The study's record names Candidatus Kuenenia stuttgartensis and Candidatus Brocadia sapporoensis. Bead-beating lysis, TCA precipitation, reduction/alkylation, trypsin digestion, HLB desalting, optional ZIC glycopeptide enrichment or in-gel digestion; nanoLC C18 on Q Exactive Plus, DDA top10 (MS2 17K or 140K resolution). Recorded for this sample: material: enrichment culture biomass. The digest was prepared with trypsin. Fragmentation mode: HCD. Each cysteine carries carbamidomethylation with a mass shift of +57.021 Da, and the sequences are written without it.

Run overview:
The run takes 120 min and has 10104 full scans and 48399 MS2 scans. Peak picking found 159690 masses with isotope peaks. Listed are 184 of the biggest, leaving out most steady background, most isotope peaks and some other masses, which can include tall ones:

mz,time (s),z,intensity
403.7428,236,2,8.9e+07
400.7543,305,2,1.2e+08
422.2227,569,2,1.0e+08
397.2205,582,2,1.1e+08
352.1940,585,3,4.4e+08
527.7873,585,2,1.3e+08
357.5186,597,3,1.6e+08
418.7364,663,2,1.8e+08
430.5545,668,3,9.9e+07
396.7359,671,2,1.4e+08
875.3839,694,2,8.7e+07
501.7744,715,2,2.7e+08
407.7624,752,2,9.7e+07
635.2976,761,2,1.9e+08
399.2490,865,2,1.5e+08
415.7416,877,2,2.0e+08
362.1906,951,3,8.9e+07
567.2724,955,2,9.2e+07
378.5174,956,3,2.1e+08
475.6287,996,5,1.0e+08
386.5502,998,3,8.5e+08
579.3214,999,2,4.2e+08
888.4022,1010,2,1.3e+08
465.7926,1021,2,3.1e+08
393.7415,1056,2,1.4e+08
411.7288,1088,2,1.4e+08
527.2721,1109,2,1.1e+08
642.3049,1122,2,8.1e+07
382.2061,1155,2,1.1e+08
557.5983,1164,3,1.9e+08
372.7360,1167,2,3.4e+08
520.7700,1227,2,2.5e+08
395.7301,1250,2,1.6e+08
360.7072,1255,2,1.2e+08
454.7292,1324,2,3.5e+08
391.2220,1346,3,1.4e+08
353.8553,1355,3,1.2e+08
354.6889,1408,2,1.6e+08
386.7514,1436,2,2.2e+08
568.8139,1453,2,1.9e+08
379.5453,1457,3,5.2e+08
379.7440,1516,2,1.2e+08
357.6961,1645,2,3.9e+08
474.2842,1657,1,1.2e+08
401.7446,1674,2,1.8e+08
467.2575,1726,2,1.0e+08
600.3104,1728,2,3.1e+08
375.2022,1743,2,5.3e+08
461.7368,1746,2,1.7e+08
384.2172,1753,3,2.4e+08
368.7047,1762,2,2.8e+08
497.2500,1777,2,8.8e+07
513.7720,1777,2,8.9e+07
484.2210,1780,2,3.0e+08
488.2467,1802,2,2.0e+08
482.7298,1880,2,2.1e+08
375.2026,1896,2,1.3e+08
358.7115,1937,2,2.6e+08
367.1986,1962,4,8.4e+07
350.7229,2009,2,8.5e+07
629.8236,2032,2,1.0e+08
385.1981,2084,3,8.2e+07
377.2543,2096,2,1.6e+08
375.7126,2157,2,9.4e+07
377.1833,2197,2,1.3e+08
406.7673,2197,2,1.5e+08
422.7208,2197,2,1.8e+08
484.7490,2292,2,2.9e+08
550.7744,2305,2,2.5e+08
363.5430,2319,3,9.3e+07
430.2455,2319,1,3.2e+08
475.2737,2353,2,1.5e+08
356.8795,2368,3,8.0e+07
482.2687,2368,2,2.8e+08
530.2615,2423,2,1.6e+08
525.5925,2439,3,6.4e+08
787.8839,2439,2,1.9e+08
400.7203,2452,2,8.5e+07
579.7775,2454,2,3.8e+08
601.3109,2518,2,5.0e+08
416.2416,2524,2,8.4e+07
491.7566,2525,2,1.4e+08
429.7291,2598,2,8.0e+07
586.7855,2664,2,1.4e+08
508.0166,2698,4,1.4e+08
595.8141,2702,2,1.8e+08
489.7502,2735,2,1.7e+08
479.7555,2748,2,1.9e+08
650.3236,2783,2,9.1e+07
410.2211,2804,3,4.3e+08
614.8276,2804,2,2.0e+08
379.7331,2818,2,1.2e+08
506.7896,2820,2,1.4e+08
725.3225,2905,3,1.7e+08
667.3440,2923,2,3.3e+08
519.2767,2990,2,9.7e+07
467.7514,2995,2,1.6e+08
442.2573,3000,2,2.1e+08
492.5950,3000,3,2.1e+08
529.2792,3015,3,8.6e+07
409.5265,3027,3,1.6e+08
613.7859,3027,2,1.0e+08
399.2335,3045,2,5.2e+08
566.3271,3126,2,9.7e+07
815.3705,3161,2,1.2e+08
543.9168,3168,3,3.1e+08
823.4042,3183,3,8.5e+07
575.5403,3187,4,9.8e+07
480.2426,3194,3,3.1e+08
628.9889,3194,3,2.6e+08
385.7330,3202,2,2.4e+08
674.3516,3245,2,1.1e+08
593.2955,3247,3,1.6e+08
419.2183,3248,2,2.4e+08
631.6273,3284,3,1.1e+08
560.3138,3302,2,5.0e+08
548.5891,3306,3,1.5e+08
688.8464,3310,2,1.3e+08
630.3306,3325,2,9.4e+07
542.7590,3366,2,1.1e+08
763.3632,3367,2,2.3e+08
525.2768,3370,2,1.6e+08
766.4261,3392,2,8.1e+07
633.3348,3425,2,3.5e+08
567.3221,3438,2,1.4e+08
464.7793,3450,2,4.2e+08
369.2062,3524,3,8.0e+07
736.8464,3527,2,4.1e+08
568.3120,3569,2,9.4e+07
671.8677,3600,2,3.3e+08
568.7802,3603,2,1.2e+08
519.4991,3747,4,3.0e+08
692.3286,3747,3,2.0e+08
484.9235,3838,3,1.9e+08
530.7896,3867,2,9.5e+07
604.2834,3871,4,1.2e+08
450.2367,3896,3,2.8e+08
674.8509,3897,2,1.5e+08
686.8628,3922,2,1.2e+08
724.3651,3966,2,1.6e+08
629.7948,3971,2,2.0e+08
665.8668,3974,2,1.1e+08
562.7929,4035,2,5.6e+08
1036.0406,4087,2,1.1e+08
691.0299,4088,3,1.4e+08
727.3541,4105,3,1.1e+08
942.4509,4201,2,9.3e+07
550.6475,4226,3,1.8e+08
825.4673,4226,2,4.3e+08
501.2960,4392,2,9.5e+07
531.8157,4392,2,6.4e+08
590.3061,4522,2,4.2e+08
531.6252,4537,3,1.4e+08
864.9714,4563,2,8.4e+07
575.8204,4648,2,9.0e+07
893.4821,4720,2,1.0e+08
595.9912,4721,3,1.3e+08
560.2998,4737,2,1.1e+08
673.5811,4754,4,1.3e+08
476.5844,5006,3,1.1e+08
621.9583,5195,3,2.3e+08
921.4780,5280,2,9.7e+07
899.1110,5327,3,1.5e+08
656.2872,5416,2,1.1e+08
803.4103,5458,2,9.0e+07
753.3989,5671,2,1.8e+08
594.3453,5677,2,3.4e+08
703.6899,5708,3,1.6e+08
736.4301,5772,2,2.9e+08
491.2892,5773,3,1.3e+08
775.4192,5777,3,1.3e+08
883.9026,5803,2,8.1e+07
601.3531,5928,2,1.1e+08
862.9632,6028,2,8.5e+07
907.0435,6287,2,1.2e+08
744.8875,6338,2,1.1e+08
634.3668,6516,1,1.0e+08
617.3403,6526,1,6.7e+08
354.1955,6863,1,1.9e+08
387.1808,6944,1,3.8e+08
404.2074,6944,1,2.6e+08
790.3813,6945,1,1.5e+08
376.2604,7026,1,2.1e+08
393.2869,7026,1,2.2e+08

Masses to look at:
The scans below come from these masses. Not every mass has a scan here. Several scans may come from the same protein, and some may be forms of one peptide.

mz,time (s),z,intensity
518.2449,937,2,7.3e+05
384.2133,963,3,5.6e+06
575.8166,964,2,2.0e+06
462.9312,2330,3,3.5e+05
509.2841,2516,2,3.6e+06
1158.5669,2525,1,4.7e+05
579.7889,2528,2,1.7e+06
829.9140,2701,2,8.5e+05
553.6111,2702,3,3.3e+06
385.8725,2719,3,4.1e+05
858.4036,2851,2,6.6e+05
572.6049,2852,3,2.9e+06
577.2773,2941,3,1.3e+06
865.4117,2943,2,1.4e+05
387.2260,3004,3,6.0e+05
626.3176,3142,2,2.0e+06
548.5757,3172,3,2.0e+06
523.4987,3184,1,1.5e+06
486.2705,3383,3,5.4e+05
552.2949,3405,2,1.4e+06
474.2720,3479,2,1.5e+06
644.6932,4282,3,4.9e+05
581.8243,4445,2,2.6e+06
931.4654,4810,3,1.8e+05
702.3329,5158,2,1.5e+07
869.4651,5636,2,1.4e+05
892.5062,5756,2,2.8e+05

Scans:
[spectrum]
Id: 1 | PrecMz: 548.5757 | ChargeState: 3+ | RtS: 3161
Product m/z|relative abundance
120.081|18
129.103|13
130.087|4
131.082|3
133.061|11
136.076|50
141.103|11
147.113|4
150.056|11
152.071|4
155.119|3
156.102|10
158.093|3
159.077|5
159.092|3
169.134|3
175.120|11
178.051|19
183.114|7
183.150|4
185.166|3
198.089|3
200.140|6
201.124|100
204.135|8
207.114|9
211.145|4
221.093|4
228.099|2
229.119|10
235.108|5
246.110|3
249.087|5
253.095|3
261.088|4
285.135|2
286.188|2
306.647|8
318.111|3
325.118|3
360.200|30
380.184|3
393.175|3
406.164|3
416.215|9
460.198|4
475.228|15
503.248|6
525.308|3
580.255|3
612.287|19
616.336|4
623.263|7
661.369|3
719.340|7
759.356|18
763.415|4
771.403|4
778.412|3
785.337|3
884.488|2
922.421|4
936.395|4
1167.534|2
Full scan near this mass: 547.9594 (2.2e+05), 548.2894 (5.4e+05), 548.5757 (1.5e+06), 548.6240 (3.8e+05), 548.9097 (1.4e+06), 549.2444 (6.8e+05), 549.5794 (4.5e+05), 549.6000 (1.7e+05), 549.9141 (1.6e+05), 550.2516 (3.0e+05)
Peak assignments: no assignments
Likeliest peptide: unknown

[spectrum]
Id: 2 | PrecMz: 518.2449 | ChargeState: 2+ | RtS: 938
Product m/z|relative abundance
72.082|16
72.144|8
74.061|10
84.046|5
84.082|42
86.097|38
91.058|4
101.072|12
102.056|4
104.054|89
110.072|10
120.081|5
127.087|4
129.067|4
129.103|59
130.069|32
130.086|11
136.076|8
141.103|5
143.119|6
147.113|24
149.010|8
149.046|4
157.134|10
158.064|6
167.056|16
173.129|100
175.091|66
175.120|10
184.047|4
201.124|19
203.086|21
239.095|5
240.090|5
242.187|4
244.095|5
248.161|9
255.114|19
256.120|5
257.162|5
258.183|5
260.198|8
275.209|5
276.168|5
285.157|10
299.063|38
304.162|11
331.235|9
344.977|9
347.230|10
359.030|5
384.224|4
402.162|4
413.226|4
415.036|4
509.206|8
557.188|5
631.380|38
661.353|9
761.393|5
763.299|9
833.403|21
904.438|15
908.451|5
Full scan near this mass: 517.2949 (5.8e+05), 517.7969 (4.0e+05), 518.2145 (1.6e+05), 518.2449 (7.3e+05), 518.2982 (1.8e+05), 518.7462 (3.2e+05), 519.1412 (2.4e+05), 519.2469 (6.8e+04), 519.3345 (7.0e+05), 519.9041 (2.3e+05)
Peak assignments: 84.05 -> imm(E-H2O); 84.08 -> imm(K-NH3); 86.10 -> imm(L/I); 102.06 -> imm(E); 104.05 -> imm(M); 129.10 -> y1-H2O+; 130.09 -> y1-NH3+; 147.11 -> y1+; 175.09 -> a2+; 203.09 -> b2+; 242.19 -> y2-H2O+; 244.10 -> AGD internal; 260.20 -> y2+; 331.24 -> y3+; 402.16 -> SNEA internal; 661.35 -> y6+; 833.40 -> y8+; 904.44 -> y9+
Likeliest peptide: MAGDSNEALK
P(correct): 99%
Protein: RNA polymerase alpha subunit C-terminal domain-containing protein (KsCSTR_05280, Q1Q053, Kuenenia stuttgartiensis)

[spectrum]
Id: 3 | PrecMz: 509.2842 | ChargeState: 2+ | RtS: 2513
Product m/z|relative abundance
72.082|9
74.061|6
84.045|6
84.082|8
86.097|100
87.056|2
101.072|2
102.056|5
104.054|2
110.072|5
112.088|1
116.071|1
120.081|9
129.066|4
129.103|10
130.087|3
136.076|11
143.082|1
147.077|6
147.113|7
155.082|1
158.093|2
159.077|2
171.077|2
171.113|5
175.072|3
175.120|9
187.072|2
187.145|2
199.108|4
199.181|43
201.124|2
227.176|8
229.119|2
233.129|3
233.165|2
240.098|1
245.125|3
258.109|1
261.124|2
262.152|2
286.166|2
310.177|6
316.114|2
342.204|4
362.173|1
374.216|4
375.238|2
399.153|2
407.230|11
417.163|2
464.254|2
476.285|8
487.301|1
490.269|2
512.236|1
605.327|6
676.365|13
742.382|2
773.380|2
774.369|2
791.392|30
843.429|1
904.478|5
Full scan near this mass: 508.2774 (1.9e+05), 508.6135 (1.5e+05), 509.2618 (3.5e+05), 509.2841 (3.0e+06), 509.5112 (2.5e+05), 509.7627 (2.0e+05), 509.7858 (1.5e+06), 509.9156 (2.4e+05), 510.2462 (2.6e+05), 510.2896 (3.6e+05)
Peak assignments: 74.06 -> imm(T); 84.05 -> imm(E-H2O); 86.10 -> imm(L/I); 102.06 -> imm(E); 112.09 -> imm(R-NH3); 158.09 -> y1-NH3+; 159.08 -> DA-CO internal; 175.12 -> y1+; 187.07 -> DA internal; 199.18 -> a2+; 201.12 -> IS internal; 227.18 -> b2+; 229.12 -> LD internal; 245.13 -> y2-NH3+; 262.15 -> y2+; 316.11 -> DAE internal; 342.20 -> b3+; 375.24 -> y3+; 417.16 -> DAET internal; 476.29 -> y4+; 605.33 -> y5+; 676.37 -> y6+; 773.38 -> y7-H2O+; 774.37 -> y7-NH3+; 791.39 -> y7+; 904.48 -> y8+
Likeliest peptide: LLDAETISR
P(correct): 99%
Protein: RNA polymerase alpha subunit C-terminal domain-containing protein (KsCSTR_05280, Q1Q053, Kuenenia stuttgartiensis)

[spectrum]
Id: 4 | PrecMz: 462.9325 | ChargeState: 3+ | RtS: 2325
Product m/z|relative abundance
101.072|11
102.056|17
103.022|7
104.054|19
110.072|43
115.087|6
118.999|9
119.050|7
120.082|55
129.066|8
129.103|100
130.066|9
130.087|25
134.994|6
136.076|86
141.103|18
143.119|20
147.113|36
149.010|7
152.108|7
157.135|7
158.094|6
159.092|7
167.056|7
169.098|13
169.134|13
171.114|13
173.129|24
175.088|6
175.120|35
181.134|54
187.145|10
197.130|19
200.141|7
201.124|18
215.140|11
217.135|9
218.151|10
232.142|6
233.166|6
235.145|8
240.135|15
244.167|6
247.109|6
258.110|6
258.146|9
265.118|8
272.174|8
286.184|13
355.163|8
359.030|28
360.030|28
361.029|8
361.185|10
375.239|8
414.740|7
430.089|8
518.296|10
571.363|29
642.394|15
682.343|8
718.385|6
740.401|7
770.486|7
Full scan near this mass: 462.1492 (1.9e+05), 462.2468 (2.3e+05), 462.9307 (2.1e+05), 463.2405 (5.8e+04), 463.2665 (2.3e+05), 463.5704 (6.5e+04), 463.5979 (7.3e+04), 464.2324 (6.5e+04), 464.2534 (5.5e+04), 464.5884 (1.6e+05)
Peak assignments: 102.06 -> imm(E); 136.08 -> imm(Y); 158.09 -> y1-NH3+; 169.13 -> a2+; 175.12 -> y1+; 197.13 -> b2+; 258.11 -> AGE internal; 286.18 -> y5++; 355.16 -> PAGE internal; 375.24 -> y3+; 571.36 -> y5+; 642.39 -> y6+; 770.49 -> y7+
Likeliest peptide: VPAGEYKAPVSIR
P(correct): 99%
Protein: Peptide chain release factor 3 (pfrC, Q1Q7N1, Kuenenia stuttgartiensis)

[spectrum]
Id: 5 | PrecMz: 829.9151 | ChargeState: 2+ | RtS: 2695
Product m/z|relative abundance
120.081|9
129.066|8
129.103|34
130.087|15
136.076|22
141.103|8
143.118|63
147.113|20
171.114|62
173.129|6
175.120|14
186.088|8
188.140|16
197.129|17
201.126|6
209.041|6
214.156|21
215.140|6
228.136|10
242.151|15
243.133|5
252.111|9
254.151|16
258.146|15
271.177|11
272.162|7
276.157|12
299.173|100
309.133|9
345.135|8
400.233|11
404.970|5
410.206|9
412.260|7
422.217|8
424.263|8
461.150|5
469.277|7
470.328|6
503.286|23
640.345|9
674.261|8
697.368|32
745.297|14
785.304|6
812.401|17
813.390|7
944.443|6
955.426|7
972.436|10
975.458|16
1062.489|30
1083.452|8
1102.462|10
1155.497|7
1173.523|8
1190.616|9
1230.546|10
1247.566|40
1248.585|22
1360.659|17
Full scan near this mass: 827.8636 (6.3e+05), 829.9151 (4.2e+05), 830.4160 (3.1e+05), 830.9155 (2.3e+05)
Peak assignments: 129.10 -> y1-H2O+; 130.09 -> y1-NH3+; 136.08 -> imm(Y); 143.12 -> a2+; 147.11 -> y1+; 171.11 -> b2+; 186.09 -> GQ internal; 214.16 -> LQ-CO internal; 215.14 -> IE-CO internal; 228.14 -> NI internal; 242.15 -> LQ internal; 243.13 -> IE internal; 252.11 -> HN internal; 258.15 -> y2-H2O+; 271.18 -> a3+; 276.16 -> y2+; 299.17 -> b3+; 309.13 -> GHN internal; 412.26 -> b4+; 422.22 -> GHNI internal; 469.28 -> b5+; 503.29 -> y4+; 640.35 -> y5+; 697.37 -> y6+; 812.40 -> y7+; 944.44 -> b9-H2O+; 975.46 -> y8+; 1062.49 -> y9+; 1173.52 -> y10-NH3+; 1230.55 -> y11-NH3+; 1247.57 -> y11+; 1360.66 -> y12+
Likeliest peptide: GLQLGQSYDGHNIEK
P(correct): 99%
Protein: RNA polymerase alpha subunit C-terminal domain-containing protein (KsCSTR_05280, Q1Q053, Kuenenia stuttgartiensis)

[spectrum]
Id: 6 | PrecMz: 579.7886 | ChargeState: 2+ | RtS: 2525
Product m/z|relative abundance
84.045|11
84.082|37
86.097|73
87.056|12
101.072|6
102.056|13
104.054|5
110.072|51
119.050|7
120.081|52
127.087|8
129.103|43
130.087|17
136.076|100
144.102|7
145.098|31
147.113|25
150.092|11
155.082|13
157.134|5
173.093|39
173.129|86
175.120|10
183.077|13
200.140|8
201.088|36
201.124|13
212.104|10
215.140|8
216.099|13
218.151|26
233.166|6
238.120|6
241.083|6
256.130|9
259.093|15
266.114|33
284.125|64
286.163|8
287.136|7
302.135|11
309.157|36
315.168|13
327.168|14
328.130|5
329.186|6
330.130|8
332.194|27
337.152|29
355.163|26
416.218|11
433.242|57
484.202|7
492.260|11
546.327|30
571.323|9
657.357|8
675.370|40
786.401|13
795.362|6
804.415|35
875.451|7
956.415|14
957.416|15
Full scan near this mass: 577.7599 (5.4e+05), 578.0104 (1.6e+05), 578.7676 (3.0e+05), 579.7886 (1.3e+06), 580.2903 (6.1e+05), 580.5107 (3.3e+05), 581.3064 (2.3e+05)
Peak assignments: 84.05 -> a1+; 84.08 -> imm(K-NH3); 86.10 -> imm(L/I); 87.06 -> imm(N); 101.07 -> imm(Q); 102.06 -> imm(E); 129.10 -> y1-H2O+; 130.09 -> y1-NH3+; 145.10 -> AT-CO internal; 147.11 -> y1+; 155.08 -> a2+; 173.09 -> AT internal; 183.08 -> b2+; 200.14 -> y2-H2O+; 201.09 -> AE internal; 201.12 -> y2-NH3+; 215.14 -> IT internal; 216.10 -> TN internal; 218.15 -> y2+; 241.08 -> EE-H2O internal; 256.13 -> a3+; 259.09 -> EE internal; 266.11 -> b3-H2O+; 284.13 -> b3+; 287.14 -> TNA internal; 302.14 -> TAE internal; 315.17 -> y3-NH3+; 327.17 -> a4+; 329.19 -> y6-H2O++; 330.13 -> AEE internal; 332.19 -> y3+; 337.15 -> b4-H2O+; 355.16 -> b4+; 416.22 -> y4-NH3+; 433.24 -> y4+; 484.20 -> b5+; 546.33 -> y5+; 657.36 -> y6-H2O+; 675.37 -> y6+; 786.40 -> y7-H2O+; 804.42 -> y7+; 875.45 -> y8+
Likeliest peptide: (pyro)-QATAEEITNAK
P(correct): 99%
Protein: Exported protein (KsCSTR_28510, A0A2C9CKJ6, Kuenenia stuttgartiensis)

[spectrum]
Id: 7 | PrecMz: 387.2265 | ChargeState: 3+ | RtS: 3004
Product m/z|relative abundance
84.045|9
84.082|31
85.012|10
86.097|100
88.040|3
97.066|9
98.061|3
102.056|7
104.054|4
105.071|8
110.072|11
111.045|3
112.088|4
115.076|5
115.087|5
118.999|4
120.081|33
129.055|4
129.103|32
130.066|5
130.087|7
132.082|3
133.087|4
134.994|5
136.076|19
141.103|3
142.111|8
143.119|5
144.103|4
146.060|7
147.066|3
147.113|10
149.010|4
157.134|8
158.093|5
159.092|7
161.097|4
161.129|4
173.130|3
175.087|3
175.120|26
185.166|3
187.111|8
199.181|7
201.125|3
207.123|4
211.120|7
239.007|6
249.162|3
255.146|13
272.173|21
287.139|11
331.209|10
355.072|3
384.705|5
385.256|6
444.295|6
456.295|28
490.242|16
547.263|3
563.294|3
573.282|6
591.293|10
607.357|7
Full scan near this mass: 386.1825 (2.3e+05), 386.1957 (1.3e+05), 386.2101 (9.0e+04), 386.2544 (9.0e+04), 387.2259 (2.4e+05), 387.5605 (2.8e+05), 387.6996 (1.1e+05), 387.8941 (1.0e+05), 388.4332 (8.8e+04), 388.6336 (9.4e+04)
Peak assignments: 86.10 -> imm(L/I); 88.04 -> imm(D); 112.09 -> imm(R-NH3); 120.08 -> imm(F); 158.09 -> y1-NH3+; 175.12 -> y1+; 211.12 -> b2-NH3+; 255.15 -> y2-NH3+; 272.17 -> y2+; 385.26 -> y3+; 456.30 -> y4+; 490.24 -> b4+; 563.29 -> a5+; 573.28 -> b5-H2O+; 591.29 -> b5+
Likeliest peptide: ARFDTLAIPR
P(correct): 99%
Protein: Nicotinate-nucleotide--dimethylbenzimidazole phosphoribosyltransferase (cobT, A0A2C9CHM9, Kuenenia stuttgartiensis)

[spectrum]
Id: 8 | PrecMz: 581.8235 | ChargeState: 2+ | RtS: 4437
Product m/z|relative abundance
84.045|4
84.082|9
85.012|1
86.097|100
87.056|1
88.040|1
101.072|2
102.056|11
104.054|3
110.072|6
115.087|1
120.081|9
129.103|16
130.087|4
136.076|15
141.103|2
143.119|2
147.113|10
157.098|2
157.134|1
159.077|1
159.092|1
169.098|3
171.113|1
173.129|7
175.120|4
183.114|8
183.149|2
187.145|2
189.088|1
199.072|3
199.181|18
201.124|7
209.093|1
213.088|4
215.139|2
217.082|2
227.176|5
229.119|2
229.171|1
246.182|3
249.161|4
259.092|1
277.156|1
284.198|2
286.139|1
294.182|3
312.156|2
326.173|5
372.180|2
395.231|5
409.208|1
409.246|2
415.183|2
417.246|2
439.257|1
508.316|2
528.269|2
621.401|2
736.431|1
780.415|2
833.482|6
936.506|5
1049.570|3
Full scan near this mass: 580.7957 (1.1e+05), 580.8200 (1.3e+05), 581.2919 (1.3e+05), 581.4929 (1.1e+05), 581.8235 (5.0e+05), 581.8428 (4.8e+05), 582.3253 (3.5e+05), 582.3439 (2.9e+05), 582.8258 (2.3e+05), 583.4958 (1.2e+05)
Peak assignments: 84.05 -> imm(E-H2O); 84.08 -> imm(K-NH3); 86.10 -> imm(L/I); 88.04 -> imm(D); 102.06 -> imm(E); 120.08 -> imm(F); 129.10 -> y1-H2O+; 130.09 -> y1-NH3+; 147.11 -> y1+; 173.13 -> a2+; 183.11 -> b2-H2O+; 187.15 -> LT-CO internal; 189.09 -> SE-CO internal; 199.07 -> SE-H2O internal; 201.12 -> b2+; 213.09 -> PD internal; 215.14 -> LT internal; 217.08 -> SE internal; 229.12 -> DL internal; 277.16 -> y2-NH3+; 294.18 -> y2+; 312.16 -> b3-H2O+; 326.17 -> PDL internal; 395.23 -> y3+; 409.21 -> b4-H2O+; 417.25 -> y7++; 439.26 -> PDLL internal; 508.32 -> y4+; 621.40 -> y5+; 736.43 -> y6+; 833.48 -> y7+; 1049.57 -> y9+
Likeliest peptide: ISEPDLLTFK
P(correct): 99%
Protein: RNA polymerase alpha subunit C-terminal domain-containing protein (KsCSTR_05280, Q1Q053, Kuenenia stuttgartiensis)
Apparently also in the isolation window: ILGVEELYVK, charge 2, m/z 581.84; its peaks: 227.18 -> b2+; 246.18 -> y2+; 284.20 -> b3+; 409.25 -> y3+; 780.42 -> y6+; 936.51 -> y8+

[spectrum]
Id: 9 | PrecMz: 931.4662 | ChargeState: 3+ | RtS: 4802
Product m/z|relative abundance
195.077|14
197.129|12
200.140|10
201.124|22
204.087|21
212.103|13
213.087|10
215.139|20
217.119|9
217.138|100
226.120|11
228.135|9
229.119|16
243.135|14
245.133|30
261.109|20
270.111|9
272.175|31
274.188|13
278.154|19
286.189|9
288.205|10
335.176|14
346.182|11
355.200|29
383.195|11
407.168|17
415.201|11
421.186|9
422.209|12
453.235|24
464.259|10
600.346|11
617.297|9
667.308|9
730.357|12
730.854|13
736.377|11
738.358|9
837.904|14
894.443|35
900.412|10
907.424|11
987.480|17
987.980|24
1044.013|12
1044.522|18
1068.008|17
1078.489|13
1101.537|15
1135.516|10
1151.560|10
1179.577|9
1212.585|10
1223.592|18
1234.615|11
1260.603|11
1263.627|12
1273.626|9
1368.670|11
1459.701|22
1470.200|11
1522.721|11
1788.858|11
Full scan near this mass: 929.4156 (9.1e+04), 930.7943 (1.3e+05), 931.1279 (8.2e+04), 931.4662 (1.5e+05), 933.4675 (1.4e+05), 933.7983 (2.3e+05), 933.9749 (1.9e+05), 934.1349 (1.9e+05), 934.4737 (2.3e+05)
Peak assignments: 217.14 -> a2+; 245.13 -> b2+; 278.15 -> y2+; 335.18 -> y3+; 346.18 -> b3+; 415.20 -> b4-H2O+; 422.21 -> y4+; 667.31 -> y7+; 730.36 -> y14++; 730.85 -> y14++ M+1; 738.36 -> y8+; 837.90 -> y16++; 894.44 -> y17++; 987.48 -> y18++; 987.98 -> y18++ M+1; 1078.49 -> y11+; 1101.54 -> y20++; 1179.58 -> y22++; 1273.63 -> y24++; 1459.70 -> y14+
Likeliest peptide: MLTSGVDLWLNTPQRPNEASGTSGMK picked at isotope +2
P(correct): 99%
Protein: Glycogen phosphorylase (KsCSTR_31500, A0A6G7GTB1, Kuenenia stuttgartiensis)

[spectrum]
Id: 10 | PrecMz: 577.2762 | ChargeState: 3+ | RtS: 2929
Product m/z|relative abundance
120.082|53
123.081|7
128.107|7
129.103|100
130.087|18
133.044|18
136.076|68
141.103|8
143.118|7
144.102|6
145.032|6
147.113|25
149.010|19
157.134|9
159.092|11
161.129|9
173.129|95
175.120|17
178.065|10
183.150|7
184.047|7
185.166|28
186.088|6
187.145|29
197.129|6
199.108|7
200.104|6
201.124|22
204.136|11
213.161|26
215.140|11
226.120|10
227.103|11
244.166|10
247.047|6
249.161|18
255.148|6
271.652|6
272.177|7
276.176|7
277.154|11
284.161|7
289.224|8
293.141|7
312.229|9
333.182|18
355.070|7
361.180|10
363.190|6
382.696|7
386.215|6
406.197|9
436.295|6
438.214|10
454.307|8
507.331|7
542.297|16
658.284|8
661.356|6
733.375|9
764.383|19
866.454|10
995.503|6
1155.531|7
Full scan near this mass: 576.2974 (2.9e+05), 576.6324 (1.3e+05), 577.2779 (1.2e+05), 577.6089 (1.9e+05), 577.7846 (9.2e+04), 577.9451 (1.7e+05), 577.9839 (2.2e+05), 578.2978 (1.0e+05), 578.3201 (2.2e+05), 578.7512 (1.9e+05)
Peak assignments: 120.08 -> imm(F); 129.10 -> y1-H2O+; 130.09 -> y1-NH3+; 133.04 -> imm(C(cam)); 147.11 -> y1+; 173.13 -> a2+; 201.12 -> b2+; 284.16 -> b3-H2O+; 289.22 -> y2+; 436.30 -> y3+; 507.33 -> y4+; 658.28 -> y11++; 866.45 -> y8+; 995.50 -> y9+; 1155.53 -> y10+
Likeliest peptide: SITLCCEGCAAAFK(me)K
P(correct): 90%
Protein: Exported protein (KsCSTR_28510, A0A2C9CKJ6, Kuenenia stuttgartiensis)

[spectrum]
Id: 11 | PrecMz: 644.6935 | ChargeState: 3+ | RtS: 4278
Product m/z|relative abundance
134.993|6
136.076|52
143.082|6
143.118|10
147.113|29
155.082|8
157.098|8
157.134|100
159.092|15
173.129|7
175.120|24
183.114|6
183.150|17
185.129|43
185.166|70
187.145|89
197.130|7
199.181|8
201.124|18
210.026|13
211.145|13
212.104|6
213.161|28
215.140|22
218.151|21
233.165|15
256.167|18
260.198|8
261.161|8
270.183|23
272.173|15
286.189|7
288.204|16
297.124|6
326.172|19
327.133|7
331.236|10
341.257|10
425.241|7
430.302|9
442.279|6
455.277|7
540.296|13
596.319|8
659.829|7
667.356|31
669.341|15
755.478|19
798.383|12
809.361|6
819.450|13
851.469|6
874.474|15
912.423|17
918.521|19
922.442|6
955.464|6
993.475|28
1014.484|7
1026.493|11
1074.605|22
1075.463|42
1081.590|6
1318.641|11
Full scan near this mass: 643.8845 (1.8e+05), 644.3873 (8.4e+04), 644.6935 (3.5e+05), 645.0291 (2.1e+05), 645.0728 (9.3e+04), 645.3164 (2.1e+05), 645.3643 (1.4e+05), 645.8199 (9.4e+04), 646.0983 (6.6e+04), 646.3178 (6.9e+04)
Peak assignments: 147.11 -> y1+; 157.13 -> a2+; 185.13 -> b2+; 201.12 -> y2-NH3+; 218.15 -> y2+; 256.17 -> b3+; 326.17 -> DPI internal; 327.13 -> DPN internal; 331.24 -> y3+; 425.24 -> PIDV internal; 430.30 -> y4+; 455.28 -> AINR internal; 851.47 -> b8+; 874.47 -> y16++; 1081.59 -> y10+
Likeliest peptide: AIAINRPDPNDPIDVLAK
P(correct): 90%
Protein: Nicotinate-nucleotide--dimethylbenzimidazole phosphoribosyltransferase (cobT, A0A2C9CHM9, Kuenenia stuttgartiensis)
Apparently also in the isolation window: LVGVVTETDLLK, charge 2, m/z 643.88; its peaks: 213.16 -> b2+; 260.20 -> y2+; 270.18 -> b3+; 819.45 -> y7+; 918.52 -> y8+; 1074.61 -> y10+

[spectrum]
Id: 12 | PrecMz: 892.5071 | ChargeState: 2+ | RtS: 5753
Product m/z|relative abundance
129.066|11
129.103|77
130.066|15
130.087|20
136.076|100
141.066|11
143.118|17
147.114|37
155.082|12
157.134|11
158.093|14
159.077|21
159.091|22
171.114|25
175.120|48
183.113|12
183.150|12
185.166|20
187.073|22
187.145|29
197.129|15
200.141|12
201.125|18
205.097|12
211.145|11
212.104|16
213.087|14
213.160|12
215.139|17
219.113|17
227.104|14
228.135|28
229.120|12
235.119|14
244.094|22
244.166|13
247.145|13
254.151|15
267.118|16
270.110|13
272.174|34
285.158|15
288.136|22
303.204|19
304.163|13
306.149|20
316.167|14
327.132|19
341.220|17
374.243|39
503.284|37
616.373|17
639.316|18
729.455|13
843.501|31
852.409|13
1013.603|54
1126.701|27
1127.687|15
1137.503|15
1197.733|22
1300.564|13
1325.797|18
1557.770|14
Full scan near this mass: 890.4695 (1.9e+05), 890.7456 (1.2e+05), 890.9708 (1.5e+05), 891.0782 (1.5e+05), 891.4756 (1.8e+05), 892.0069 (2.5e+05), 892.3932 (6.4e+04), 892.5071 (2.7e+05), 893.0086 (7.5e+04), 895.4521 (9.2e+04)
Peak assignments: 129.10 -> y1-H2O+; 130.09 -> y1-NH3+; 143.12 -> a2+; 147.11 -> y1+; 171.11 -> b2+; 228.14 -> AGV internal; 244.09 -> GEG internal; 285.16 -> GIN internal; 303.20 -> y3+; 341.22 -> INL internal; 374.24 -> y4+; 503.28 -> y5+; 616.37 -> y6+; 639.32 -> b8-H2O+; 729.46 -> y7+; 843.50 -> y8+; 1013.60 -> y10+; 1126.70 -> y11+; 1197.73 -> y12+; 1325.80 -> y14+
Likeliest peptide: LGEGTGAALGINLIEAGVK picked at isotope +1
P(correct): 99%
Protein: Nicotinate-nucleotide--dimethylbenzimidazole phosphoribosyltransferase (cobT, A0A2C9CHM9, Kuenenia stuttgartiensis)

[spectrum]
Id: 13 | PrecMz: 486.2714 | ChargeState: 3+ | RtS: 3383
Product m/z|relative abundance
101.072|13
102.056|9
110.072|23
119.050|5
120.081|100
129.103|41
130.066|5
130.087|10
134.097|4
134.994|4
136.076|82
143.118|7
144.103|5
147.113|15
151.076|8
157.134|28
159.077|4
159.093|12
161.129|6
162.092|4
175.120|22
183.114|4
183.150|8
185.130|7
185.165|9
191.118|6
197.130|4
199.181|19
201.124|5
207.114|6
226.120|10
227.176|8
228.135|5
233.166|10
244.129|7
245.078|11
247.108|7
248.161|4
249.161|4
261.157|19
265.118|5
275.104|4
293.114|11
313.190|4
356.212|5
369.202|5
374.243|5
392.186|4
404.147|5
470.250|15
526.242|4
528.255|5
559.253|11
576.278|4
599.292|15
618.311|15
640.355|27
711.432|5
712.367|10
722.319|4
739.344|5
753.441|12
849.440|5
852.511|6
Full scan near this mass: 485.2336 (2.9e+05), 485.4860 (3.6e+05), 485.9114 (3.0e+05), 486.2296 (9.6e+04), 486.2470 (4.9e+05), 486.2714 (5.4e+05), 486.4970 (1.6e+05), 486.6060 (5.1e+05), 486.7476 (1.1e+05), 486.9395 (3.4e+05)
Peak assignments: 101.07 -> imm(Q); 102.06 -> imm(E); 110.07 -> imm(H); 136.08 -> imm(Y); 157.13 -> a2+; 175.12 -> y1+; 185.13 -> b2+; 313.19 -> b3+; 369.20 -> y3+; 392.19 -> YEV internal; 470.25 -> y4+; 640.36 -> y6+; 753.44 -> y7+; 852.51 -> y8+
Likeliest peptide: ALQYEVIGITGHR
P(correct): 99%
Protein: Glycogen phosphorylase (KsCSTR_31500, A0A6G7GTB1, Kuenenia stuttgartiensis)
Apparently also in the isolation window: KDFANYVDEINK, charge 3, m/z 485.91; its peaks: 147.11 -> y1+; 244.13 -> b2+; 261.16 -> y2+; 374.24 -> y3+; 576.28 -> b5+; 618.31 -> y5+; 739.34 -> b6+

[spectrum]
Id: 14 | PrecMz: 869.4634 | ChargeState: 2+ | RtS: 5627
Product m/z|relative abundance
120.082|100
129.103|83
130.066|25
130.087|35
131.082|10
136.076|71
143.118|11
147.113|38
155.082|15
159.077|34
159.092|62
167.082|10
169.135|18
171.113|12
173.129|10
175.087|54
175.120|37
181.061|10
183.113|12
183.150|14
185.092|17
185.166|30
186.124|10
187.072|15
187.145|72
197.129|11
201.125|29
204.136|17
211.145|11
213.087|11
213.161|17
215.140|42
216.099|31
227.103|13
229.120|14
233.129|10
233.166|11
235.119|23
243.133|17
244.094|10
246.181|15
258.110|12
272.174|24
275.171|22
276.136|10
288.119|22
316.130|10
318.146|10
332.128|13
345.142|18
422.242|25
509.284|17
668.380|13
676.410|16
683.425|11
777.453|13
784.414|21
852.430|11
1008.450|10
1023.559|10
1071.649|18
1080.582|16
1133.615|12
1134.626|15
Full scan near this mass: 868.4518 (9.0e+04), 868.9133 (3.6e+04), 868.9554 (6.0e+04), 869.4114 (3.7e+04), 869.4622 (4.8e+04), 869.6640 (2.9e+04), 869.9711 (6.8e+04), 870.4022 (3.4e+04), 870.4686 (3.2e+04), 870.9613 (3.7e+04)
Peak assignments: 120.08 -> imm(F); 129.10 -> y1-H2O+; 130.09 -> y1-NH3+; 147.11 -> y1+; 186.12 -> y2-H2O+; 187.15 -> a2+; 197.13 -> b2-H2O+; 204.14 -> y2+; 215.14 -> b2+; 275.17 -> y3+; 276.14 -> FAG internal; 345.14 -> SQE internal; 422.24 -> y4+; 668.38 -> y6+; 1023.56 -> y9+; 1080.58 -> y10+
Likeliest peptide: TISQEVGNIQFVFAGK
P(correct): 99%
Protein: Glycogen phosphorylase (KsCSTR_31500, A0A6G7GTB1, Kuenenia stuttgartiensis)

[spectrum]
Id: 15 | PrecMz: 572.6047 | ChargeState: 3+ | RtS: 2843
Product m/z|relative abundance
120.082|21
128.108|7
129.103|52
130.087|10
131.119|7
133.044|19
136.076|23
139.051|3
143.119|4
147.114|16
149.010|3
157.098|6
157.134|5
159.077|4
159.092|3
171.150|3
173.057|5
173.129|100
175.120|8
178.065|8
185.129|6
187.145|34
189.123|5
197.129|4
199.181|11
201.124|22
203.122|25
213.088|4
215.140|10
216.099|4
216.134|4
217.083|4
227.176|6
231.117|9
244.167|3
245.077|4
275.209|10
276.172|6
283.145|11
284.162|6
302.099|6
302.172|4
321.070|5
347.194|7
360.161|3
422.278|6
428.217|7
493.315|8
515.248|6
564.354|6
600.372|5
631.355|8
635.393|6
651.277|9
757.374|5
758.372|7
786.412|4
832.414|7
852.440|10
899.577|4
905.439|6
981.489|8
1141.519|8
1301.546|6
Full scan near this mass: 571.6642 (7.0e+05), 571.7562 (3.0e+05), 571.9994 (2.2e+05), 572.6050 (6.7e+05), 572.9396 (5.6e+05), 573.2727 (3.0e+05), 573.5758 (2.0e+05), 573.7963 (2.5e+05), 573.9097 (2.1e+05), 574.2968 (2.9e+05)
Compared with scan 10, this peptide measures about 14.01 Da lighter. Recurring here: that scan's b2+ and y1+. Shifted by that mass: scan 10's y2+ to 275.21, y3+ to 422.28, y4+ to 493.32, y8+ to 852.44, y9+ to 981.49.
Peak assignments: 120.08 -> imm(F); 129.10 -> y1-H2O+; 130.09 -> y1-NH3+; 133.04 -> imm(C(cam)); 147.11 -> y1+; 173.13 -> a2+; 201.12 -> b2+; 275.21 -> y2+; 284.16 -> b3-H2O+; 302.17 -> b3+; 422.28 -> y3+; 493.32 -> y4+; 564.35 -> y5+; 635.39 -> y6+; 651.28 -> y11++; 852.44 -> y8+; 981.49 -> y9+; 1141.52 -> y10+; 1301.55 -> y11+
Likeliest peptide: SITLCCEGCAAAFKK
P(correct): 99%
Protein: Exported protein (KsCSTR_28510, A0A2C9CKJ6, Kuenenia stuttgartiensis)

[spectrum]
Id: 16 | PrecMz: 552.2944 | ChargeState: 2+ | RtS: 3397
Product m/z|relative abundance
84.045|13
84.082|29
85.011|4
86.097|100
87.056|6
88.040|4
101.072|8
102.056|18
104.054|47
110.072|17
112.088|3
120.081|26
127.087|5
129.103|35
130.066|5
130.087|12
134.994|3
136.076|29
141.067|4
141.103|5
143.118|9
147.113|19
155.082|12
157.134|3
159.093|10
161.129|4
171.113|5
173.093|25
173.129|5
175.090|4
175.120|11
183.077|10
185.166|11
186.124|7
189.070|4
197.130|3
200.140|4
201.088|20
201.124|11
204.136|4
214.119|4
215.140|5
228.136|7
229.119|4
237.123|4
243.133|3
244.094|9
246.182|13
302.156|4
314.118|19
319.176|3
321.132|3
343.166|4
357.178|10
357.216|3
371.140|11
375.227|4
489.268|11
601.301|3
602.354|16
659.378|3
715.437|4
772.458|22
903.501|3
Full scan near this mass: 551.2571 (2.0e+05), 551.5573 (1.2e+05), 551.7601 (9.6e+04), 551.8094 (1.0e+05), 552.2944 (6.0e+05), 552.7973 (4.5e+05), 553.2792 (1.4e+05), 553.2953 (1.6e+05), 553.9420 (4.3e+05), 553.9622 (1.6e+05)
Peak assignments: 84.05 -> imm(E-H2O); 84.08 -> imm(K-NH3); 86.10 -> imm(L/I); 87.06 -> imm(N); 102.06 -> a1+; 104.05 -> imm(M); 129.10 -> y1-H2O+; 130.09 -> y1-NH3+; 143.12 -> GL-CO internal; 147.11 -> y1+; 171.11 -> GL internal; 173.09 -> a2+; 183.08 -> b2-H2O+; 189.07 -> MG internal; 200.14 -> LN-CO internal; 201.09 -> b2+; 201.12 -> EV-CO internal; 228.14 -> LN internal; 229.12 -> EV internal; 244.09 -> NE internal; 246.18 -> y2+; 302.16 -> MGL internal; 314.12 -> b3-H2O+; 357.18 -> LNE internal; 357.22 -> y3-H2O+; 371.14 -> b4-H2O+; 375.23 -> y3+; 489.27 -> y4+; 602.35 -> y5+; 715.44 -> y6+; 772.46 -> y7+; 903.50 -> y8+
Likeliest peptide: EAMGLLNEVK
P(correct): 99%
Protein: RNA polymerase alpha subunit C-terminal domain-containing protein (KsCSTR_05280, Q1Q053, Kuenenia stuttgartiensis)

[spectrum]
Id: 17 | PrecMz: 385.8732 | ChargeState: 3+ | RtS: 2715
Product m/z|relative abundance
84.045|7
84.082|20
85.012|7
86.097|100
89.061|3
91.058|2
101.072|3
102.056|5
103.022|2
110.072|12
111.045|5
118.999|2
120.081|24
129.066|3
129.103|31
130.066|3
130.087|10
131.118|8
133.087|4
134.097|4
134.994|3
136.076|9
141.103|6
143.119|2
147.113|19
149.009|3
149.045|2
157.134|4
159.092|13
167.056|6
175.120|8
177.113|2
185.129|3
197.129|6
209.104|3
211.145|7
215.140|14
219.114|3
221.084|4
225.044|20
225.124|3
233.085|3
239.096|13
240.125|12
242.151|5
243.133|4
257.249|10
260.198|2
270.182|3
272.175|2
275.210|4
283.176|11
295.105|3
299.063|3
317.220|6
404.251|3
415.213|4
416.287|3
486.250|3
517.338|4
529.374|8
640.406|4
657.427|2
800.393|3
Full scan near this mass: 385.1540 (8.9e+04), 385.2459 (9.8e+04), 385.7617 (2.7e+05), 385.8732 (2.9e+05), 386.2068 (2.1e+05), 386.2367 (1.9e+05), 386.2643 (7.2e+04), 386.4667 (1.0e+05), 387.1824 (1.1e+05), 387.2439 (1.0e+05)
Peak assignments: 84.05 -> imm(E-H2O); 84.08 -> imm(K-NH3); 86.10 -> imm(L/I); 101.07 -> imm(Q); 102.06 -> imm(E); 110.07 -> imm(H); 129.10 -> y1-H2O+; 130.09 -> y1-NH3+; 147.11 -> y1+; 159.09 -> imm(W); 215.14 -> a2+; 225.12 -> b2-H2O+; 243.13 -> b2+; 415.21 -> y3+; 486.25 -> y4+; 800.39 -> y6+
Likeliest peptide: IEIWQAHMK
P(correct): 65%
Could also be: anything else (35%)
Protein: Glycogen phosphorylase (KsCSTR_31500, A0A6G7GTB1, Kuenenia stuttgartiensis), if the peptide is right

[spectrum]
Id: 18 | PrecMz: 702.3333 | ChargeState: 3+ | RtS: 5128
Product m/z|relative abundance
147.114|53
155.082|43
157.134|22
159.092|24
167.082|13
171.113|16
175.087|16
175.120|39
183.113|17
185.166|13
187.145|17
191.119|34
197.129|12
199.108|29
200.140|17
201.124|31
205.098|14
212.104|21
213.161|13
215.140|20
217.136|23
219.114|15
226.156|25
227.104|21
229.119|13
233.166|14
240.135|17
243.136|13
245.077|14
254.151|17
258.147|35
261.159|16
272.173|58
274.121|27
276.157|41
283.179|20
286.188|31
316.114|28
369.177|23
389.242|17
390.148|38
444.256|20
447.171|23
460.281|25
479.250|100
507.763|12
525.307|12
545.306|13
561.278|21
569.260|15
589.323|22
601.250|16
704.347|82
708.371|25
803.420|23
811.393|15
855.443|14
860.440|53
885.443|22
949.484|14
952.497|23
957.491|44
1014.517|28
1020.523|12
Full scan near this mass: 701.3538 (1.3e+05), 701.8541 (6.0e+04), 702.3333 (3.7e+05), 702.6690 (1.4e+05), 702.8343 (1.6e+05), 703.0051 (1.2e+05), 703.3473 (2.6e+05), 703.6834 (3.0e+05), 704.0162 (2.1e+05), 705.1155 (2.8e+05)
Peak assignments: no assignments
Likeliest peptide: none found

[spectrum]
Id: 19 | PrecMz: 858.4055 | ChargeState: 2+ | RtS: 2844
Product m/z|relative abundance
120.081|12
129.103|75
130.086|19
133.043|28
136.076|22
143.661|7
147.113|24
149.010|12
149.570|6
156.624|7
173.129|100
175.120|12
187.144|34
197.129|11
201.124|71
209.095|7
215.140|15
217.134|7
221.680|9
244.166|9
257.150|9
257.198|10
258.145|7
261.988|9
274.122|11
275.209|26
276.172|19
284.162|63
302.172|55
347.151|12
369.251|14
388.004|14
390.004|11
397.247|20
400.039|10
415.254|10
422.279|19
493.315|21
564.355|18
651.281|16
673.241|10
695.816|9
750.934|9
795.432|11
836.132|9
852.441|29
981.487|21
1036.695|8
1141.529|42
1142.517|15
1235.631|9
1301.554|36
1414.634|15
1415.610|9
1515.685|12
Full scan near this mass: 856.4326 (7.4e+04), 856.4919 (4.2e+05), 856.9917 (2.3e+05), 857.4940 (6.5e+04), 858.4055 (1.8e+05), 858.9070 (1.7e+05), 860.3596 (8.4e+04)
The same neutral mass as scan 15, in a different charge state and at about the same time. Shared peaks include that scan's y3+, y4+, y5+, y8+, y9+, y10+, y11+ and y11++.
Peak assignments: 120.08 -> imm(F); 129.10 -> y1-H2O+; 130.09 -> y1-NH3+; 133.04 -> imm(C(cam)); 147.11 -> y1+; 173.13 -> a2+; 187.14 -> IT-CO internal; 197.13 -> IT-H2O internal; 201.12 -> b2+; 215.14 -> IT internal; 257.20 -> y2-H2O+; 274.12 -> LC internal; 275.21 -> y2+; 276.17 -> FK internal; 284.16 -> b3-H2O+; 302.17 -> b3+; 397.25 -> b4-H2O+; 415.25 -> b4+; 422.28 -> y3+; 493.32 -> y4+; 564.36 -> y5+; 651.28 -> y11++; 795.43 -> y7+; 852.44 -> y8+; 981.49 -> y9+; 1141.53 -> y10+; 1301.55 -> y11+; 1414.63 -> y12+; 1515.69 -> y13+
Likeliest peptide: SITLCCEGCAAAFKK
P(correct): 99%
Protein: Exported protein (KsCSTR_28510, A0A2C9CKJ6, Kuenenia stuttgartiensis)

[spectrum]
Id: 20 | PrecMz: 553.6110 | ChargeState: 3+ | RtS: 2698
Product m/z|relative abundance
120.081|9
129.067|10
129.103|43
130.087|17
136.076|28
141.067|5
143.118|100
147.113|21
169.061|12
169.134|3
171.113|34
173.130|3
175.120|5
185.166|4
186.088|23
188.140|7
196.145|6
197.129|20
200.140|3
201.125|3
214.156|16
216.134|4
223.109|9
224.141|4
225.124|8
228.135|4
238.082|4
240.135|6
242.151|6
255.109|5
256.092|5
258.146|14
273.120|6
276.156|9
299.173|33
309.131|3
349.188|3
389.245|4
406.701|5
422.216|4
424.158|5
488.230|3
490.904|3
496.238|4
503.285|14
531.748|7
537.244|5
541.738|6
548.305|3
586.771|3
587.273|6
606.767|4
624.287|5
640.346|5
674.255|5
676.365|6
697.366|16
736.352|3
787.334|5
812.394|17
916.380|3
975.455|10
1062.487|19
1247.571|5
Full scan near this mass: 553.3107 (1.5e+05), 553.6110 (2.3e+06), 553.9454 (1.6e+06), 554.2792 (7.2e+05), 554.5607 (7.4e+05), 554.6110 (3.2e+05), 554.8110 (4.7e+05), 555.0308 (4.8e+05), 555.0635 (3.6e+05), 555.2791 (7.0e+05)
The same neutral mass as scan 5, at another charge and at about the same time. Shared peaks include that scan's y2+, y4+, y5+, y6+, y7+, y8+, y9+ and y11+.
Peak assignments: 129.10 -> y1-H2O+; 130.09 -> y1-NH3+; 136.08 -> imm(Y); 143.12 -> a2+; 147.11 -> y1+; 171.11 -> b2+; 186.09 -> GQ internal; 200.14 -> NI-CO internal; 214.16 -> LQ-CO internal; 228.14 -> NI internal; 242.15 -> LQ internal; 255.11 -> GQS-H2O internal; 258.15 -> y2-H2O+; 273.12 -> GQS internal; 276.16 -> y2+; 299.17 -> b3+; 309.13 -> GHN internal; 349.19 -> y6++; 389.25 -> y3+; 406.70 -> y7++; 422.22 -> GHNI internal; 424.16 -> DGHN internal; 488.23 -> y8++; 503.29 -> y4+; 531.75 -> y9++; 586.77 -> y10-H2O++; 624.29 -> y11++; 640.35 -> y5+; 697.37 -> y6+; 736.35 -> y13-NH3++; 812.39 -> y7+; 975.46 -> y8+; 1062.49 -> y9+; 1247.57 -> y11+
Likeliest peptide: GLQLGQSYDGHNIEK
P(correct): 99%
Protein: RNA polymerase alpha subunit C-terminal domain-containing protein (KsCSTR_05280, Q1Q053, Kuenenia stuttgartiensis)

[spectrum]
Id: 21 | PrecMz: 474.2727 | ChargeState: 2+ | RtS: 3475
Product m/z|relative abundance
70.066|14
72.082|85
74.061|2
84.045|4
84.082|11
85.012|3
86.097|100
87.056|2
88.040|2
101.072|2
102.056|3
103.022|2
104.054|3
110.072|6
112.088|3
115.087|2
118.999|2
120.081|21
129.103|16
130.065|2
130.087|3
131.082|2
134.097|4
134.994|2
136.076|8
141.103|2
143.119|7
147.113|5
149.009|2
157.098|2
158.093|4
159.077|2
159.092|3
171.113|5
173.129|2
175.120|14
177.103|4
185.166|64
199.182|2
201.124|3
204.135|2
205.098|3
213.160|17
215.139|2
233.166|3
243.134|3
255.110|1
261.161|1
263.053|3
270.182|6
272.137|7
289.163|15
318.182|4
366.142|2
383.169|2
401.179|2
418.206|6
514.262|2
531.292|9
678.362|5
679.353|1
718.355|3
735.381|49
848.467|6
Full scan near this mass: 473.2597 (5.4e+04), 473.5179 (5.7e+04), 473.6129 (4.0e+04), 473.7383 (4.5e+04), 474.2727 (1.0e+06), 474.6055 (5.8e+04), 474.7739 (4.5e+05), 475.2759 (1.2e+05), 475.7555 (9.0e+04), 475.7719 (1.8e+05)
Peak assignments: 72.08 -> imm(V); 84.05 -> imm(E-H2O); 86.10 -> imm(L/I); 87.06 -> imm(N); 102.06 -> imm(E); 112.09 -> imm(R-NH3); 120.08 -> imm(F); 143.12 -> LG-CO internal; 158.09 -> y1-NH3+; 171.11 -> LG internal; 175.12 -> y1+; 177.10 -> GF-CO internal; 185.17 -> a2+; 205.10 -> GF internal; 213.16 -> b2+; 215.14 -> LE-CO internal; 233.17 -> FL-CO internal; 243.13 -> LE internal; 261.16 -> FL internal; 270.18 -> b3+; 272.14 -> y2-NH3+; 289.16 -> y2+; 318.18 -> LGF internal; 401.18 -> y3-NH3+; 418.21 -> y3+; 514.26 -> y4-NH3+; 531.29 -> y4+; 678.36 -> y5+; 718.36 -> y6-NH3+; 735.38 -> y6+; 848.47 -> y7+
Likeliest peptide: VLGFLENR
P(correct): 99%
Protein: RNA polymerase alpha subunit C-terminal domain-containing protein (KsCSTR_05280, Q1Q053, Kuenenia stuttgartiensis)

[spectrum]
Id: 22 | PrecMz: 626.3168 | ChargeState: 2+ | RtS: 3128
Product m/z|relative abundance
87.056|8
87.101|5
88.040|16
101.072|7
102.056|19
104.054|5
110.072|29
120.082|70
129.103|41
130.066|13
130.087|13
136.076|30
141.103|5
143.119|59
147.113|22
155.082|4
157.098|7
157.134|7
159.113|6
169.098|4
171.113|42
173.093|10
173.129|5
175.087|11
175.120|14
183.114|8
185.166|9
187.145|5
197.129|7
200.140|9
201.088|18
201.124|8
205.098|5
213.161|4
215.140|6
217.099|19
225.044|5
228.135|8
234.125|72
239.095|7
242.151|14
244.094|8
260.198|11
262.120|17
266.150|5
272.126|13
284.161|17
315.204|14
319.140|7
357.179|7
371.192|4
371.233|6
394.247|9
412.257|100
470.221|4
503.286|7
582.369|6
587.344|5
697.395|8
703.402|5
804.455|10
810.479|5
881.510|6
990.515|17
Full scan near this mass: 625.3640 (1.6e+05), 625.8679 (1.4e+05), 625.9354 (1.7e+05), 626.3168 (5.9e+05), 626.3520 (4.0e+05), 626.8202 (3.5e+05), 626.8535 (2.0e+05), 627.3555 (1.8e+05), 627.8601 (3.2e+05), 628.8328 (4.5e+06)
Peak assignments: 87.06 -> a1+; 102.06 -> imm(E); 120.08 -> imm(F); 129.10 -> y1-H2O+; 130.09 -> y1-NH3+; 147.11 -> y1+; 234.13 -> a2+; 260.20 -> y2+; 262.12 -> b2+; 319.14 -> b3+; 357.18 -> LNE internal; 371.23 -> y3-H2O+; 503.29 -> y4+; 703.40 -> y6+; 804.46 -> y7+; 990.52 -> y9+
Likeliest peptide: NFGETSLNEIK
P(correct): 99%
Protein: RNA polymerase alpha subunit C-terminal domain-containing protein (KsCSTR_05280, Q1Q053, Kuenenia stuttgartiensis)
Apparently also in the isolation window: AVAEALDGLPPAK, charge 2, m/z 626.35; its peaks: 171.11 -> b2+; 242.15 -> b3+; 315.20 -> y3+; 371.19 -> b4+; 412.26 -> y4+; 697.40 -> y7+; 810.48 -> y8+; 881.51 -> y9+

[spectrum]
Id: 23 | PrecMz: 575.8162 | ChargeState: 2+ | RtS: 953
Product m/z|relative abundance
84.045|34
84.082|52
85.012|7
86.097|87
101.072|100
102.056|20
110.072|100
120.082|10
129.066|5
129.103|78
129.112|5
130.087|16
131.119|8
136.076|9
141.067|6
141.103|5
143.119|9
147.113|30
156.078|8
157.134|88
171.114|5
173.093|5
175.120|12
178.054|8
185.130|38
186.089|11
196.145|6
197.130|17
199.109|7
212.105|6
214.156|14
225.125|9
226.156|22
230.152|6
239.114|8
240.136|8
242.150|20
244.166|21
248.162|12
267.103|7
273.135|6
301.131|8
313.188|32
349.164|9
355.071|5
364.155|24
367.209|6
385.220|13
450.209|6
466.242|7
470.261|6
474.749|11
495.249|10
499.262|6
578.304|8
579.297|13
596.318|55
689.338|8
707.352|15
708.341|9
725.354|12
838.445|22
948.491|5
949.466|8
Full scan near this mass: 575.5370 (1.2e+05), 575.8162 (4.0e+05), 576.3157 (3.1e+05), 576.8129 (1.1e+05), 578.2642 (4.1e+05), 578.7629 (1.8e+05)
Peak assignments: 84.05 -> imm(E-H2O); 84.08 -> imm(K-NH3); 86.10 -> imm(L/I); 101.07 -> imm(Q); 102.06 -> imm(E); 110.07 -> imm(H); 129.10 -> y1-H2O+; 130.09 -> y1-NH3+; 147.11 -> y1+; 157.13 -> a2+; 185.13 -> b2+; 212.11 -> PN internal; 214.16 -> LQ-CO internal; 230.15 -> y2-H2O+; 239.11 -> HT internal; 242.15 -> LQ internal; 248.16 -> y2+; 313.19 -> b3+; 349.16 -> PNH internal; 367.21 -> y3-H2O+; 385.22 -> y3+; 450.21 -> PNHT internal; 474.75 -> y8-H2O++; 499.26 -> y4+; 578.30 -> y5-H2O+; 579.30 -> y5-NH3+; 596.32 -> y5+; 707.35 -> y6-H2O+; 708.34 -> y6-NH3+; 725.35 -> y6+; 838.45 -> y7+; 948.49 -> y8-H2O+
Likeliest peptide: ALQIEPNHTK
P(correct): 99%
Protein: RNA polymerase alpha subunit C-terminal domain-containing protein (KsCSTR_05280, Q1Q053, Kuenenia stuttgartiensis)

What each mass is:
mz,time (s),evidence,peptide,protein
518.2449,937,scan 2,MAGDSNEALK,RNA polymerase alpha subunit C-terminal domain-containing protein (Q1Q053)
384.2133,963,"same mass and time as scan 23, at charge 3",ALQIEPNHTK,RNA polymerase alpha subunit C-terminal domain-containing protein (Q1Q053)
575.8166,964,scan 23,ALQIEPNHTK,RNA polymerase alpha subunit C-terminal domain-containing protein (Q1Q053)
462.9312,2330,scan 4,VPAGEYKAPVSIR,pfrC
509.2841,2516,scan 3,LLDAETISR,RNA polymerase alpha subunit C-terminal domain-containing protein (Q1Q053)
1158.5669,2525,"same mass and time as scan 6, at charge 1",(pyro)-QATAEEITNAK,Exported protein (A0A2C9CKJ6)
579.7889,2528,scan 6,(pyro)-QATAEEITNAK,Exported protein (A0A2C9CKJ6)
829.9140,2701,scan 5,GLQLGQSYDGHNIEK,RNA polymerase alpha subunit C-terminal domain-containing protein (Q1Q053)
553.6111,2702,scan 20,GLQLGQSYDGHNIEK,RNA polymerase alpha subunit C-terminal domain-containing protein (Q1Q053)
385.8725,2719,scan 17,IEIWQAHMK (uncertain),"Glycogen phosphorylase (A0A6G7GTB1), if the peptide is right"
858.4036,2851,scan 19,SITLCCEGCAAAFKK,Exported protein (A0A2C9CKJ6)
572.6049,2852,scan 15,SITLCCEGCAAAFKK,Exported protein (A0A2C9CKJ6)
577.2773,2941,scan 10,SITLCCEGCAAAFK(me)K,Exported protein (A0A2C9CKJ6)
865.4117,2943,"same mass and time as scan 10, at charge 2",SITLCCEGCAAAFK(me)K,Exported protein (A0A2C9CKJ6)
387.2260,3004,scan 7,ARFDTLAIPR,cobT
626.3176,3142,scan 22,NFGETSLNEIK,RNA polymerase alpha subunit C-terminal domain-containing protein (Q1Q053)
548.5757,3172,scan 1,unlabelled,-
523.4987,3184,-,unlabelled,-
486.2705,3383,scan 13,ALQYEVIGITGHR,Glycogen phosphorylase (A0A6G7GTB1)
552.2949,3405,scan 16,EAMGLLNEVK,RNA polymerase alpha subunit C-terminal domain-containing protein (Q1Q053)
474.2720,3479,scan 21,VLGFLENR,RNA polymerase alpha subunit C-terminal domain-containing protein (Q1Q053)
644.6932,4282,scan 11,AIAINRPDPNDPIDVLAK,cobT
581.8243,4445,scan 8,ISEPDLLTFK,RNA polymerase alpha subunit C-terminal domain-containing protein (Q1Q053)
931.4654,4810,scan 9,MLTSGVDLWLNTPQRPNEASGTSGMK picked at isotope +2,Glycogen phosphorylase (A0A6G7GTB1)
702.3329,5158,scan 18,unlabelled,-
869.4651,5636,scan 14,TISQEVGNIQFVFAGK,Glycogen phosphorylase (A0A6G7GTB1)
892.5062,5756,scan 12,LGEGTGAALGINLIEAGVK picked at isotope +1,cobT

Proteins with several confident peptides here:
- Scans 2, 3, 5, 8, 16, 20, 21, 22 and 23: 8 peptides of RNA polymerase alpha subunit C-terminal domain-containing protein (KsCSTR_05280, Q1Q053, Kuenenia stuttgartiensis). These scans cover residues 13-21, 31-38, 80-89, 138-147, 186-195, 325-345 and 352-366 of its 380 residues.
- Scans 6, 10, 15 and 19: 2 peptides of Exported protein (KsCSTR_28510, A0A2C9CKJ6, Kuenenia stuttgartiensis). These scans cover residues 36-46 and 68-82 of its 100 residues.
- Scans 7, 11 and 12: 3 peptides of Nicotinate-nucleotide--dimethylbenzimidazole phosphoribosyltransferase (cobT, A0A2C9CHM9, Kuenenia stuttgartiensis). These scans cover residues 31-40, 228-245 and 323-341 of its 359 residues.
- Scans 9, 13 and 14: 3 peptides of Glycogen phosphorylase (KsCSTR_31500, A0A6G7GTB1, Kuenenia stuttgartiensis). These scans cover residues 153-165, 433-448 and 489-514 of its 611 residues. Scan 17 may belong here too.